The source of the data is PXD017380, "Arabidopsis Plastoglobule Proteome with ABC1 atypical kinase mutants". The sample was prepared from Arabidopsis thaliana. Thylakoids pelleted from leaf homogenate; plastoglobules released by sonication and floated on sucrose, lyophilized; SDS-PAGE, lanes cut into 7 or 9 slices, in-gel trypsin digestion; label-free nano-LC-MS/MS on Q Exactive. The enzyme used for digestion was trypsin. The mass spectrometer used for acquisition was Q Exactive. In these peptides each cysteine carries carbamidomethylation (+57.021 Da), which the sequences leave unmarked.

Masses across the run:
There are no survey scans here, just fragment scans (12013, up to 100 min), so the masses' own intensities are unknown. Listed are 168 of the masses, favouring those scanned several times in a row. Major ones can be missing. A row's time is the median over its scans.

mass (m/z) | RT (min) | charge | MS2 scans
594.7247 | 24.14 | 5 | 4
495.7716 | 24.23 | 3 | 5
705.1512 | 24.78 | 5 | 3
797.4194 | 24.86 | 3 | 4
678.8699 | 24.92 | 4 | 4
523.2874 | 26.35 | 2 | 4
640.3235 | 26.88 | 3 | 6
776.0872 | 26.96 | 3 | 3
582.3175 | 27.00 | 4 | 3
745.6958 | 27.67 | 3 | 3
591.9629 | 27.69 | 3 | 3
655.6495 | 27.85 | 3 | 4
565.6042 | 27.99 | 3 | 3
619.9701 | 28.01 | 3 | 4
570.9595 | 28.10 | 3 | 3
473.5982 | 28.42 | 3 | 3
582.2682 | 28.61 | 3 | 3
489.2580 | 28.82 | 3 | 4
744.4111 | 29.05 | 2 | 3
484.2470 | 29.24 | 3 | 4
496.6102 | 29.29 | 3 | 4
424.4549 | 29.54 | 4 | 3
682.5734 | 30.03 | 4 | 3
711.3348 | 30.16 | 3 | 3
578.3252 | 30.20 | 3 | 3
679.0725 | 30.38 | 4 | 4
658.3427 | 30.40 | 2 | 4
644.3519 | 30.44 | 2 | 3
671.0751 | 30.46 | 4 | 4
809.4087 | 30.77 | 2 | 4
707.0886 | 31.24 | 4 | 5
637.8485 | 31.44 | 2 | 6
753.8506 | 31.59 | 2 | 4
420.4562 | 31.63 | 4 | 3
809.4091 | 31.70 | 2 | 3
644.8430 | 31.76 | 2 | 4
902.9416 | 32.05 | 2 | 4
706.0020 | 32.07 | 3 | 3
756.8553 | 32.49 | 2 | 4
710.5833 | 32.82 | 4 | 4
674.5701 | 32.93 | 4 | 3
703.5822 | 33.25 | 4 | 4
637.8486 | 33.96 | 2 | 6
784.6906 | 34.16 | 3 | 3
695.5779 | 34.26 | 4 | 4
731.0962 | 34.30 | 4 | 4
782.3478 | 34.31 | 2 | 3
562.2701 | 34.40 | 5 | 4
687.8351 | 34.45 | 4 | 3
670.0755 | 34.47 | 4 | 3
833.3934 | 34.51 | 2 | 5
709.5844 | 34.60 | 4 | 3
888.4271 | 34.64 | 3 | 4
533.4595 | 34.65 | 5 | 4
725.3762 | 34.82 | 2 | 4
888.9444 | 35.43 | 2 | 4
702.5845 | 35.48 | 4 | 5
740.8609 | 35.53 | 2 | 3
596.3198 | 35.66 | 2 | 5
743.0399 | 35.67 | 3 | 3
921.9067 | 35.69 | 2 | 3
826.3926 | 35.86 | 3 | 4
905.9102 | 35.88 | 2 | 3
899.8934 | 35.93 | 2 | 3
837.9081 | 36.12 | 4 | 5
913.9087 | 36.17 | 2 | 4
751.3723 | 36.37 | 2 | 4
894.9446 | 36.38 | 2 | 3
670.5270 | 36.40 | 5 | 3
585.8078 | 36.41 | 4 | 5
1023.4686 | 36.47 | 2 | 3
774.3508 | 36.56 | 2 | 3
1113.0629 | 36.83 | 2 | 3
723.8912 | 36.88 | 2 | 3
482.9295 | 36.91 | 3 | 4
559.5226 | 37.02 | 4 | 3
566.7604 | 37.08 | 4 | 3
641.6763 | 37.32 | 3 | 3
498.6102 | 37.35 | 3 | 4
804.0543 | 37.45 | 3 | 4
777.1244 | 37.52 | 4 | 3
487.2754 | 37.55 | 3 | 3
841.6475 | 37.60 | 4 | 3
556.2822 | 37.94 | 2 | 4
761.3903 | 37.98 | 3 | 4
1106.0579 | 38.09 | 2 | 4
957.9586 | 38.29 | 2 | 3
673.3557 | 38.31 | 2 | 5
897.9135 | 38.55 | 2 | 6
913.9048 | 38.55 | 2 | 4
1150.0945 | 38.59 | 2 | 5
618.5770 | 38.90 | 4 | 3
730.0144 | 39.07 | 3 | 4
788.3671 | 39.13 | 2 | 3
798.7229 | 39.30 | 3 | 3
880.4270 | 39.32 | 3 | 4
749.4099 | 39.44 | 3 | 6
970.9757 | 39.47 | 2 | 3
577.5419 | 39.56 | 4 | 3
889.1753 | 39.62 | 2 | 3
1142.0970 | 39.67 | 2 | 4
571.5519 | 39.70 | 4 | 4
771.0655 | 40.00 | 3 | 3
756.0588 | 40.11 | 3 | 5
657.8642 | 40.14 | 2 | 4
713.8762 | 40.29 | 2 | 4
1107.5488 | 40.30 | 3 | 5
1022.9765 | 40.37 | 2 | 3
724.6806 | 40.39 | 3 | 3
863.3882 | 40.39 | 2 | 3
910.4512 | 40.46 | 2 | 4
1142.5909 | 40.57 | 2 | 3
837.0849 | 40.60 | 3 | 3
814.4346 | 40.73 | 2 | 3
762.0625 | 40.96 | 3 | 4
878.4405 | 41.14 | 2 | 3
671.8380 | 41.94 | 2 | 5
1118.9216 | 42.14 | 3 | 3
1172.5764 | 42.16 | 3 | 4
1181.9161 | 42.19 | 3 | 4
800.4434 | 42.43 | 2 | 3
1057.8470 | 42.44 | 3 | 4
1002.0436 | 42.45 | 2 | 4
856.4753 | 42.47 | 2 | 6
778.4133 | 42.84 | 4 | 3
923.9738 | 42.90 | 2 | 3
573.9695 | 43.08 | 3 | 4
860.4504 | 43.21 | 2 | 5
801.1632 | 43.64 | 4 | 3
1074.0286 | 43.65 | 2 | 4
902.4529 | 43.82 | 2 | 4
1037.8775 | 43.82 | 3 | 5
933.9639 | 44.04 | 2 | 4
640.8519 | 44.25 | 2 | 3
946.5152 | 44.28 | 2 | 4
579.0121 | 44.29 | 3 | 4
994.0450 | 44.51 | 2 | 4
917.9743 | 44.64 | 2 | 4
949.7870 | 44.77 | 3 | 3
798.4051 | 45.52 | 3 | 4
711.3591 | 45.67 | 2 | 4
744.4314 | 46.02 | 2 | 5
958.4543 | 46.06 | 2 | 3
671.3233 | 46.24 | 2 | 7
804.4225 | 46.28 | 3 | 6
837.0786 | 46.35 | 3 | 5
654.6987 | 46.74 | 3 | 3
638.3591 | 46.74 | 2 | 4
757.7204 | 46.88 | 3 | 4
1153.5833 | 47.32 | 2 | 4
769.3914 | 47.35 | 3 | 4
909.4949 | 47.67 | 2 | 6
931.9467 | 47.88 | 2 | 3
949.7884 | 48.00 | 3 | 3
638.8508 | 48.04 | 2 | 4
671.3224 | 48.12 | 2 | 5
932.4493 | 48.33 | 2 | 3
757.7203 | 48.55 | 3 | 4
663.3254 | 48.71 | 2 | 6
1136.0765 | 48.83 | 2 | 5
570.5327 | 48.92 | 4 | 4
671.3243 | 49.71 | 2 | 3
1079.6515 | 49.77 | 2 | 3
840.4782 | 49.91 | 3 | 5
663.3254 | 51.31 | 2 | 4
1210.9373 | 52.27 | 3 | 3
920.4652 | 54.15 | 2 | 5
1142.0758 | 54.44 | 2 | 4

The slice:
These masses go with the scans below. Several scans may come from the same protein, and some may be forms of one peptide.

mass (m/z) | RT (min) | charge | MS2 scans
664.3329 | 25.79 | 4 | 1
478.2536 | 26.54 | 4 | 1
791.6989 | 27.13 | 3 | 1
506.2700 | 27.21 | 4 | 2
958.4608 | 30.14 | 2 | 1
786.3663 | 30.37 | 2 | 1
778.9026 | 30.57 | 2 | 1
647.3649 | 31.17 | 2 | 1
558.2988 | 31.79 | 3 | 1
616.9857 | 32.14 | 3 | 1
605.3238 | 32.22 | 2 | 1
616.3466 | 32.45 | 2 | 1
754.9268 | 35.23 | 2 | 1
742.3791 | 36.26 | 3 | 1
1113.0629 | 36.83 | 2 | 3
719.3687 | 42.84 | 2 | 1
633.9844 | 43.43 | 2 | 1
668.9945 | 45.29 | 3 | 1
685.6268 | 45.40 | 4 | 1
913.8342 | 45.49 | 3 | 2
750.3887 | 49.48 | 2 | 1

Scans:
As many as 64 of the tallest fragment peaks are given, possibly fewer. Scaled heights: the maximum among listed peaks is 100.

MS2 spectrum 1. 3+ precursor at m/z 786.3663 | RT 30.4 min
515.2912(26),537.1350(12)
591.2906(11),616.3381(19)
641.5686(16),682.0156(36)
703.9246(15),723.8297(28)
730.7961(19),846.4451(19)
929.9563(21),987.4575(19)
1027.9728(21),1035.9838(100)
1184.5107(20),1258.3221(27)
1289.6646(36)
Peaks accounted for: 515.2912 = y5; 616.3381 = y6; 846.4451 = y8; 929.9563 = y19++; 987.4575 = y20++; 1035.9838 = y21++; 1289.6646 = y13
Best match: ATNPDSNGSSHGTGLDMVTPVSGR
Confidence: good
Source protein: Protein CROWDED NUCLEI 1 (CRWN1, F4HRT5)

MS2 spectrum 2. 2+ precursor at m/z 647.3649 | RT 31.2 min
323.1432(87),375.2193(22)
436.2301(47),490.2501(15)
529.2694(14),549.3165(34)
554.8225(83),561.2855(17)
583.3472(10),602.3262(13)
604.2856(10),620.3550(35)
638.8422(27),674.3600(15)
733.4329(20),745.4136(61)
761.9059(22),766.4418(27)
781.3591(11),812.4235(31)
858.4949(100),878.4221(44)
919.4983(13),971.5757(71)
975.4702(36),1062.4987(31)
Peaks accounted for: 323.1432 = b3; 375.2193 = y3; 436.2301 = b4; 490.2501 = y4; 549.3165 = b5; 554.8225 = y10++; 561.2855 = y5; 620.3550 = b6; 638.8422 = p-NH3++; 674.3600 = y6; 733.4329 = b7; 745.4136 = y7; 858.4949 = y8; 919.4983 = b9; 971.5757 = y9
Best match: NAHLIAIADVEK
Confidence: firm
Source protein: Protein CROWDED NUCLEI 1 (CRWN1, F4HRT5)

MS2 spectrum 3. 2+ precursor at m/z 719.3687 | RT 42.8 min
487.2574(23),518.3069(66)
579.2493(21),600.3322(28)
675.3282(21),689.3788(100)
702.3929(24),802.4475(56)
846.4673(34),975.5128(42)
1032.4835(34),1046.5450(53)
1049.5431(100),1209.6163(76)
Peaks accounted for: 487.2574 = y4; 600.3322 = y5; 846.4673 = y7; 975.5128 = y8; 1046.5450 = y9; 1209.6163 = y10
Best match: DLYAEFVLNEPK
Confidence: firm
Source protein: Transmembrane protein (Q9FG69)

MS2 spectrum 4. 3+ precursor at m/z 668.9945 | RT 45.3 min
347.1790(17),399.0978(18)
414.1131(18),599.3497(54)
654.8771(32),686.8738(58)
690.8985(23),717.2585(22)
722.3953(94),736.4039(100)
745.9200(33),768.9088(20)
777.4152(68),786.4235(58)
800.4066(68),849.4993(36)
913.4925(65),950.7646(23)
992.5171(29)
Peaks accounted for: 599.3497 = y5-CH4SO; 654.8771 = y11-CH4SO++; 686.8738 = y11++; 722.3953 = y12++; 777.4152 = y13-H2O++; 786.4235 = y13++; 800.4066 = y6; 849.4993 = y7-CH4SO; 913.4925 = y7
Best match: DNGM(+15.99)QAAFQLLHM(+15.99)VLER
Confidence: good
Source protein: Stromal processing peptidase, chloroplastic (SPP, Q9FIH8)

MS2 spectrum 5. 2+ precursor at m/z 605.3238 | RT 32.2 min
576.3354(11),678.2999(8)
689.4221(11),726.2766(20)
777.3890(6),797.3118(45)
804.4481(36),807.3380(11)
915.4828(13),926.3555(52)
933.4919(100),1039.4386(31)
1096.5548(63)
Peaks accounted for: 576.3354 = y5; 689.4221 = y6; 804.4481 = y7; 915.4828 = y8-H2O; 933.4919 = y8; 1096.5548 = y9
Best match: IYEDIQTSLK
Confidence: firm
Source protein: Callose synthase 9 (CALS9, Q9SFU6)

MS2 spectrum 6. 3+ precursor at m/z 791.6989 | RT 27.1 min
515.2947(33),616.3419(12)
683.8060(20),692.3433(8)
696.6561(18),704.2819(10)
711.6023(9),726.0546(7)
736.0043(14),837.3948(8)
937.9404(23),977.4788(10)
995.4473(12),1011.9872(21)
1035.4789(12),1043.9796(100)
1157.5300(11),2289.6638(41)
Relative to scan 1, the neutral mass is about 16.00 Da heavier. Shared peaks include that scan's y5 and y6. Moved by the same mass, divided by the ion's charge: scan 1's y19++ to 937.9404, y20++ to 995.4473, y21++ to 1043.9796.
Peaks accounted for: 515.2947 = y5; 616.3419 = y6; 837.3948 = y17++; 937.9404 = y19++; 977.4788 = y9; 995.4473 = y20++; 1043.9796 = y21++
Best match: ATNPDSNGSSHGTGLDM(+15.99)VTPVSGR
Confidence: good
Source protein: Protein CROWDED NUCLEI 1 (CRWN1, F4HRT5)

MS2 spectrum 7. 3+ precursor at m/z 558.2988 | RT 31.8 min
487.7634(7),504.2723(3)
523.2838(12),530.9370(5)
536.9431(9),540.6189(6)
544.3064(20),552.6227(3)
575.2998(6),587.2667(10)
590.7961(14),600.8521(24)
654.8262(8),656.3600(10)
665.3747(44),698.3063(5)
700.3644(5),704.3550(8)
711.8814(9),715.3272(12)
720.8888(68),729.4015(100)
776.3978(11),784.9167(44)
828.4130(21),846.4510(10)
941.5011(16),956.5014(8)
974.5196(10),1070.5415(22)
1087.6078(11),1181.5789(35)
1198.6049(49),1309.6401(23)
Peaks accounted for: 487.7634 = y8++; 504.2723 = y4; 544.3064 = y9++; 552.6227 = p-NH3+++; 575.2998 = y5; 600.8521 = y10++; 656.3600 = y11-H2O++; 665.3747 = y11++; 704.3550 = y6; 720.8888 = y12-NH3++; 729.4015 = y12++; 784.9167 = y13-NH3++; 846.4510 = y7; 956.5014 = y8-H2O; 974.5196 = y8; 1087.6078 = y9
Best match: SQQELLQK(+14.02)EAEDLK
Confidence: tentative
Runners-up: SQQELLQKE(+14.02)AEDLK - speculative
The doubt is over which residue is modified.
Source protein: Protein CROWDED NUCLEI 1 (CRWN1, F4HRT5)

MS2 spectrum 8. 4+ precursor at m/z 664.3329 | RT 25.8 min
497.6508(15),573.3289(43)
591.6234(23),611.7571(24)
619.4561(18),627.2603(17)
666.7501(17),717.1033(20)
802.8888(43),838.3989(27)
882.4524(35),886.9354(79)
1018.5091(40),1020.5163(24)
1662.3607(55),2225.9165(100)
Peaks accounted for: 573.3289 = y5; 591.6234 = y17+++; 627.2603 = internal-PAAEEE; 802.8888 = y15++; 838.3989 = y16++; 882.4524 = b8; 886.9354 = y17++; 1018.5091 = y10; 1020.5163 = y20++
Best match: VEEEKPAVPAAEEEKSSEAAPVETK
Confidence: good
Source protein: Patellin-1 (PATL1, Q56WK6)

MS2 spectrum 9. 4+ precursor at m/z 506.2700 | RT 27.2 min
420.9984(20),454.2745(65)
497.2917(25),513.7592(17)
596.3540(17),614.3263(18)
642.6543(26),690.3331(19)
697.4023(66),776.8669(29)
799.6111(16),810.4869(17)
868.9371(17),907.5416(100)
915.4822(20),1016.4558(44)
Peaks accounted for: 454.2745 = y8++; 596.3540 = y5; 697.4023 = y6; 810.4869 = y7; 907.5416 = y8; 1016.4558 = b9
Best match: LKDQEADSEVPITVNHVK
Confidence: good
Source protein: CYP706A6 (AXX17_At4g13850, A0A178V0L4)

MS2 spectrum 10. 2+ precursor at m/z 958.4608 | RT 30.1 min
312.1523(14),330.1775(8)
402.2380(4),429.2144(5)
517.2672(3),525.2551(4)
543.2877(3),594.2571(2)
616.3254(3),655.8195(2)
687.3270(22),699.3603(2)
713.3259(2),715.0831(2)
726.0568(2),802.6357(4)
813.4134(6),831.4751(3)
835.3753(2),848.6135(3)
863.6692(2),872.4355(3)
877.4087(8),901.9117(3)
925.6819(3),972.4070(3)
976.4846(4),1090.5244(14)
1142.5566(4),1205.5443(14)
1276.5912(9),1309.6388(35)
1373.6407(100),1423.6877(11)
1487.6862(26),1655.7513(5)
Peaks accounted for: 312.1523 = b3-H2O; 402.2380 = y4; 517.2672 = y5; 543.2877 = b5; 616.3254 = y6; 687.3270 = y13++; 813.4134 = y8-CH4SO; 877.4087 = y8; 901.9117 = y17++; 976.4846 = y9; 1090.5244 = y10; 1205.5443 = y11; 1276.5912 = y12; 1309.6388 = y13-CH4SO; 1373.6407 = y13; 1423.6877 = y14-CH4SO; 1487.6862 = y14; 1655.7513 = b16-NH3
Best match: ISEVNPADNVNM(+15.99)VDASPK
Confidence: firm
Source protein: P-loop containing nucleoside triphosphate hydrolases superfamily protein (EMB2765, Q8L5Y4)

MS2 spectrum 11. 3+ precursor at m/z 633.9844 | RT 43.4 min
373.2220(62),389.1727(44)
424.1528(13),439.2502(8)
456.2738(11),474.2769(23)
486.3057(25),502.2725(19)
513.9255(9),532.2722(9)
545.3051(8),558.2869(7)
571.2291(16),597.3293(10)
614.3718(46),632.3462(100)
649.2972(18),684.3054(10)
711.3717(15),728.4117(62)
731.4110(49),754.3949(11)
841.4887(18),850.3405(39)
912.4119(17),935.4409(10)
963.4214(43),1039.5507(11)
Peaks accounted for: 373.2220 = y3; 424.1528 = b3; 486.3057 = y4; 571.2291 = b4; 597.3293 = y5-NH3; 614.3718 = y5; 684.3054 = b5; 711.3717 = y6-NH3; 728.4117 = y6; 841.4887 = y7; 912.4119 = b7; 1039.5507 = y9-CH4SO
Best match: FM(+15.99)EFLIDM(+15.99)LNQLPTR
Confidence: firm
Source protein: P-loop containing nucleoside triphosphate hydrolases superfamily protein (EMB2765, Q8L5Y4)

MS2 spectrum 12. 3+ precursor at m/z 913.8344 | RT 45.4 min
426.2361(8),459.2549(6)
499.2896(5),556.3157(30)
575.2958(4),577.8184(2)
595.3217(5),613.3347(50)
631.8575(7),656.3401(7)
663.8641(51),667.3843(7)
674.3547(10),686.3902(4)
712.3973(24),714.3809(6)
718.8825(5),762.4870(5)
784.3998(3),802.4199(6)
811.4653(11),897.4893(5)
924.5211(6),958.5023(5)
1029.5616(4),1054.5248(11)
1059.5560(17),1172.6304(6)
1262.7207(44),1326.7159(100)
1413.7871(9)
Peaks accounted for: 426.2361 = internal-PTQV; 459.2549 = y5; 556.3157 = y6; 575.2958 = b5; 577.8184 = y12-H2O++; 595.3217 = y7-H2O; 613.3347 = y7; 656.3401 = b6-H2O; 663.8641 = y14++; 674.3547 = b6; 712.3973 = y8; 718.8825 = y15-H2O++; 784.3998 = b8-H2O; 802.4199 = b8; 811.4653 = y9; 897.4893 = b9-H2O; 958.5023 = y10; 1059.5560 = y11; 1172.6304 = b12; 1262.7207 = y14-CH4SO; 1326.7159 = y14; 1413.7871 = b14
Best match: FTPTQVGAIISGIQPGLTM(+15.99)VVGPPGTGK
Confidence: good
Source protein: P-loop containing nucleoside triphosphate hydrolases superfamily protein (EMB2765, Q8L5Y4)

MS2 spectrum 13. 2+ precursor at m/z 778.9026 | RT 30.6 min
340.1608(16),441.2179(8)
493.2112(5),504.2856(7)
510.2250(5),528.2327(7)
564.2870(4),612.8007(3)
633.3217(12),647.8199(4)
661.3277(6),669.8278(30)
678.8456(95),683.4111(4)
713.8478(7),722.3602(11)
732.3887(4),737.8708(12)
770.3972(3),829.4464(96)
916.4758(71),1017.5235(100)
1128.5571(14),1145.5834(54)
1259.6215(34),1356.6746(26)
Peaks accounted for: 340.1608 = internal-PNQ; 504.2856 = y4; 564.2870 = y10-H2O++; 633.3217 = y5; 669.8278 = y12-H2O++; 678.8456 = y12++; 713.8478 = y13-NH3++; 722.3602 = y13++; 732.3887 = y6; 770.3972 = p-NH3++; 829.4464 = y7; 916.4758 = y8; 1017.5235 = y9; 1128.5571 = y10-NH3; 1145.5834 = y10; 1259.6215 = y11; 1356.6746 = y12
Best match: LSPNQTSPVESELR
Confidence: firm
Source protein: Pleckstrin homology (PH) domain-containing protein (DL4605C, F4JNE2)

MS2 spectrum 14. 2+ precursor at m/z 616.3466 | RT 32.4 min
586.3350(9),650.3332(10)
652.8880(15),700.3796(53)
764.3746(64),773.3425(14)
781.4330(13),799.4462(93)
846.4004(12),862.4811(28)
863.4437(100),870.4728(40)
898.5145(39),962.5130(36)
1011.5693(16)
Peaks accounted for: 586.3350 = y5-CH4SO; 650.3332 = y5; 764.3746 = y6; 799.4462 = y7-CH4SO; 846.4004 = y7-NH3; 863.4437 = y7; 898.5145 = y8-CH4SO; 962.5130 = y8
Best match: GVLVVNTNLM(+15.99)R
Confidence: good
Source protein: Pleckstrin homology (PH) domain-containing protein (DL4605C, F4JNE2)

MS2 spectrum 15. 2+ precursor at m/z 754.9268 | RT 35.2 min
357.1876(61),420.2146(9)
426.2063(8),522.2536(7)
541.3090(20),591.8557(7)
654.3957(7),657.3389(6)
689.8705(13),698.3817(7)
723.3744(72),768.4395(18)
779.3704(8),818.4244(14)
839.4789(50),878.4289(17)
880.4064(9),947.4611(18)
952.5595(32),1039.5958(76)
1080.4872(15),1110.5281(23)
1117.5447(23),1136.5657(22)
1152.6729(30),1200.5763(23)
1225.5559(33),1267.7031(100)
Peaks accounted for: 541.3090 = y5; 654.3957 = y6; 689.8705 = y13-NH3++; 698.3817 = y13++; 768.4395 = y7; 839.4789 = y8; 952.5595 = y9; 1039.5958 = y10; 1152.6729 = y11; 1267.7031 = y12
Best match: LQDLSLANIGSIHK
Confidence: firm
Source protein: P-loop containing nucleoside triphosphate hydrolases superfamily protein (EMB2765, Q8L5Y4)

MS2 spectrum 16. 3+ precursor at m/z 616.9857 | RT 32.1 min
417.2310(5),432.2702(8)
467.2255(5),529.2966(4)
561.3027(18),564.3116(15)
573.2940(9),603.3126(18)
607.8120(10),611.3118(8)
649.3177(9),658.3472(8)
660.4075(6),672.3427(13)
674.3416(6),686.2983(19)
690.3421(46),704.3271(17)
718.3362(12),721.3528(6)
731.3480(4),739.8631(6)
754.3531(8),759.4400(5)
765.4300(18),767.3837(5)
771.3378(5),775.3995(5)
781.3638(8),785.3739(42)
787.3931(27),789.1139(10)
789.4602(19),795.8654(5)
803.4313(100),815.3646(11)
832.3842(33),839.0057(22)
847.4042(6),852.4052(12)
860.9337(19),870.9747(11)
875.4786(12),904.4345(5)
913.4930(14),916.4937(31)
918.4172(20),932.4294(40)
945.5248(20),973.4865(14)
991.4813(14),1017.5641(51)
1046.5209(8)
Peaks accounted for: 467.2255 = b8++; 561.3027 = y4; 564.3116 = y9-H2O++; 573.2940 = b5; 611.3118 = p-NH3+++; 672.3427 = y5-H2O; 690.3421 = y5; 704.3271 = b6; 731.3480 = y12-NH3++; 739.8631 = y12++; 795.8654 = y13-NH3++; 803.4313 = y6; 815.3646 = b7-NH3; 832.3842 = b7; 852.4052 = y14-NH3++; 860.9337 = y14++; 916.4937 = y7; 1017.5641 = y8; 1046.5209 = b9
Best match: KLESDMQTILEEKER
Confidence: firm
Source protein: Protein CROWDED NUCLEI 1 (CRWN1, F4HRT5)

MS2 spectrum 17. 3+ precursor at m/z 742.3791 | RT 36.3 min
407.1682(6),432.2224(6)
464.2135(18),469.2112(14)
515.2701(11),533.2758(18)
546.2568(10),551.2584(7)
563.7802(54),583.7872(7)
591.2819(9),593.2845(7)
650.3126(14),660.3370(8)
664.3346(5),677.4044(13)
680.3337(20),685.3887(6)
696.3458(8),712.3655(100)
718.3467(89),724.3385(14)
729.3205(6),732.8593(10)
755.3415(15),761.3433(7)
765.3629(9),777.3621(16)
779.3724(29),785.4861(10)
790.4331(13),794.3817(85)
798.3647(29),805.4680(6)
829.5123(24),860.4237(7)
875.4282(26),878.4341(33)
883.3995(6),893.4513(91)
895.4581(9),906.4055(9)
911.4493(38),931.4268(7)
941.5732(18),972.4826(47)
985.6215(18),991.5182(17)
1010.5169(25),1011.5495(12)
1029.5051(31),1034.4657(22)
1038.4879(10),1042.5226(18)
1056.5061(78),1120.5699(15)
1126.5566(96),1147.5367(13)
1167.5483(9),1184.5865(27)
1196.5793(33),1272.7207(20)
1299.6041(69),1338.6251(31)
Peaks accounted for: 464.2135 = internal-PPDPG; 563.7802 = y10++; 712.3655 = y6; 718.3467 = y13++; 729.3205 = internal-PYPQDQ; 790.4331 = b7; 875.4282 = y7; 972.4826 = y8; 1029.5051 = y9; 1056.5061 = y19++; 1126.5566 = y10; 1338.6251 = y12
Best match: LIVEAYTPPDPGPYPQDQPK
Confidence: good
Source protein: P-loop containing nucleoside triphosphate hydrolases superfamily protein (EMB2765, Q8L5Y4)

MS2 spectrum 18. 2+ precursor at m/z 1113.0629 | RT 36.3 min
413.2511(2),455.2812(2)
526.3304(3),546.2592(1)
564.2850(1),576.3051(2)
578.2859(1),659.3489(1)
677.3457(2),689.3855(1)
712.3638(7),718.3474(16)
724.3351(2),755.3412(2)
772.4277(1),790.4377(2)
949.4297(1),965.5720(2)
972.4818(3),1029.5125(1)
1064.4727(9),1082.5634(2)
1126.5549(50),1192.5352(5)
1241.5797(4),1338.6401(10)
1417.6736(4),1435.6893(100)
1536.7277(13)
Same neutral mass as scan 17, in a different charge state and at about the same time. Recurring here: scan 17's b7, y6, y8, y9, y10, y12 and y13++.
Peaks accounted for: 455.2812 = b4; 526.3304 = b5; 689.3855 = b6; 712.3638 = y6; 718.3474 = y13++; 772.4277 = b7-H2O; 790.4377 = b7; 972.4818 = y8; 1029.5125 = y9; 1126.5549 = y10; 1241.5797 = y11; 1338.6401 = y12; 1417.6736 = y13-H2O; 1435.6893 = y13; 1536.7277 = y14
Best match: LIVEAYTPPDPGPYPQDQPK
Confidence: firm
Source protein: P-loop containing nucleoside triphosphate hydrolases superfamily protein (EMB2765, Q8L5Y4)

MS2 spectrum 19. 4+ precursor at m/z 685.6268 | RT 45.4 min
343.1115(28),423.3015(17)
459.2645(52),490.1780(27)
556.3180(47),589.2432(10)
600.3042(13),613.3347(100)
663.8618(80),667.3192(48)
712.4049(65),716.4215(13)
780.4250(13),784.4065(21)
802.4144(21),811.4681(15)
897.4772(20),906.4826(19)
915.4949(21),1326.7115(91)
The same neutral mass as scan 12, in a different charge state and at about the same time. Recurring here: that scan's b8, y5, y6, y7, y8, y9, y14 and y14++.
Peaks accounted for: 459.2645 = y5; 556.3180 = y6; 613.3347 = y7; 663.8618 = y14++; 712.4049 = y8; 784.4065 = b8-H2O; 802.4144 = b8; 811.4681 = y9; 897.4772 = b9-H2O; 915.4949 = b9; 1326.7115 = y14
Best match: FTPTQVGAIISGIQPGLTM(+15.99)VVGPPGTGK
Confidence: good
Source protein: P-loop containing nucleoside triphosphate hydrolases superfamily protein (EMB2765, Q8L5Y4)

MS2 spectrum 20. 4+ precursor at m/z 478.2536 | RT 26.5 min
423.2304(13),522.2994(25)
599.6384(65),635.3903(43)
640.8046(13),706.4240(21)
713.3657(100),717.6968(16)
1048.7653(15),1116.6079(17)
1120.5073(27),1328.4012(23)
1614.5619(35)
Peaks accounted for: 423.2304 = y3; 522.2994 = y4; 599.6384 = y16+++; 635.3903 = y5; 706.4240 = y6; 713.3657 = y12++
Best match: LGEGKPENQNHAIVFTR
Confidence: good
Source protein: Callose synthase 9 (CALS9, Q9SFU6) (or a close relative)

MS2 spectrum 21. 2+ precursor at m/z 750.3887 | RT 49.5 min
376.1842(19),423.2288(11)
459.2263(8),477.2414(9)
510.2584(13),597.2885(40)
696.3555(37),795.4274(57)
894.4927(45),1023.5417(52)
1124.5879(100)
Peaks accounted for: 376.1842 = b3; 423.2288 = y3; 459.2263 = b4-H2O; 477.2414 = b4; 510.2584 = y4; 597.2885 = y5; 696.3555 = y6; 795.4274 = y7; 894.4927 = y8; 1023.5417 = y9; 1124.5879 = y10
Best match: DFLTEVVVSSFEK
Confidence: firm
Source protein: P-loop containing nucleoside triphosphate hydrolases superfamily protein (EMB2765, Q8L5Y4)

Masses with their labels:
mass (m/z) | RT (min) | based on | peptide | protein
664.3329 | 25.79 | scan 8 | VEEEKPAVPAAEEEKSSEAAPVETK | PATL1
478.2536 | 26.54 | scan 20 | LGEGKPENQNHAIVFTR | CALS9 (or a close relative)
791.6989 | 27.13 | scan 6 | ATNPDSNGSSHGTGLDM(+15.99)VTPVSGR | CRWN1
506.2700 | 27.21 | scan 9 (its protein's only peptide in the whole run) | LKDQEADSEVPITVNHVK | CYP706A6 (A0A178V0L4) (rests on one peptide)
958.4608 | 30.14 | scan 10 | ISEVNPADNVNM(+15.99)VDASPK | P-loop containing nucleoside triphosphate hydrolases superfamily protein (Q8L5Y4)
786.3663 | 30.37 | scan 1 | ATNPDSNGSSHGTGLDMVTPVSGR | CRWN1
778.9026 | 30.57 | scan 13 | LSPNQTSPVESELR | Pleckstrin homology (PH) domain-containing protein (F4JNE2)
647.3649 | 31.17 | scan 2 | NAHLIAIADVEK | CRWN1
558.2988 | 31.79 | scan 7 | SQQELLQK(+14.02)EAEDLK (site uncertain) | CRWN1
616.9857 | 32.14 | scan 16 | KLESDMQTILEEKER | CRWN1
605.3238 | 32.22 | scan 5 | IYEDIQTSLK | CALS9
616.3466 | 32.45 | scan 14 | GVLVVNTNLM(+15.99)R | Pleckstrin homology (PH) domain-containing protein (F4JNE2)
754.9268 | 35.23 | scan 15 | LQDLSLANIGSIHK | P-loop containing nucleoside triphosphate hydrolases superfamily protein (Q8L5Y4)
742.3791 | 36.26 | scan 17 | LIVEAYTPPDPGPYPQDQPK | P-loop containing nucleoside triphosphate hydrolases superfamily protein (Q8L5Y4)
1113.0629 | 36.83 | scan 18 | LIVEAYTPPDPGPYPQDQPK | P-loop containing nucleoside triphosphate hydrolases superfamily protein (Q8L5Y4)
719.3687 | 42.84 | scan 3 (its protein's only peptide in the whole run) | DLYAEFVLNEPK | Transmembrane protein (Q9FG69) (rests on one peptide)
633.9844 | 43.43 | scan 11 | FM(+15.99)EFLIDM(+15.99)LNQLPTR | P-loop containing nucleoside triphosphate hydrolases superfamily protein (Q8L5Y4)
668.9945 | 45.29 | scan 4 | DNGM(+15.99)QAAFQLLHM(+15.99)VLER | SPP
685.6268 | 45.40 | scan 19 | FTPTQVGAIISGIQPGLTM(+15.99)VVGPPGTGK | P-loop containing nucleoside triphosphate hydrolases superfamily protein (Q8L5Y4)
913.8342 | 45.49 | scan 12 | FTPTQVGAIISGIQPGLTM(+15.99)VVGPPGTGK | P-loop containing nucleoside triphosphate hydrolases superfamily protein (Q8L5Y4)
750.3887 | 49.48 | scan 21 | DFLTEVVVSSFEK | P-loop containing nucleoside triphosphate hydrolases superfamily protein (Q8L5Y4)

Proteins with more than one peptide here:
- Scans 1, 2, 6, 7 and 16: 4 peptides of Protein CROWDED NUCLEI 1 (CRWN1, F4HRT5). These scans cover residues 17-40, 103-114, 502-515 and 617-631 of its 1132 residues.
- Scans 5 and 20: 2 peptides of Callose synthase 9 (CALS9, Q9SFU6). These scans cover residues 904-913 and 1262-1278 of its 1890 residues. 1 of the peptides could also come from a close relative.
- Scans 10, 11, 12, 15, 17, 18, 19 and 21: 6 peptides of P-loop containing nucleoside triphosphate hydrolases superfamily protein (EMB2765, Q8L5Y4). These scans cover residues 301-315, 395-408, 446-458, 821-838, 841-860 and 866-893 of its 1509 residues.
- Scans 13 and 14: 2 peptides of Pleckstrin homology (PH) domain-containing protein (DL4605C, F4JNE2). These scans cover residues 2039-2049 and 2638-2651 of its 4219 residues.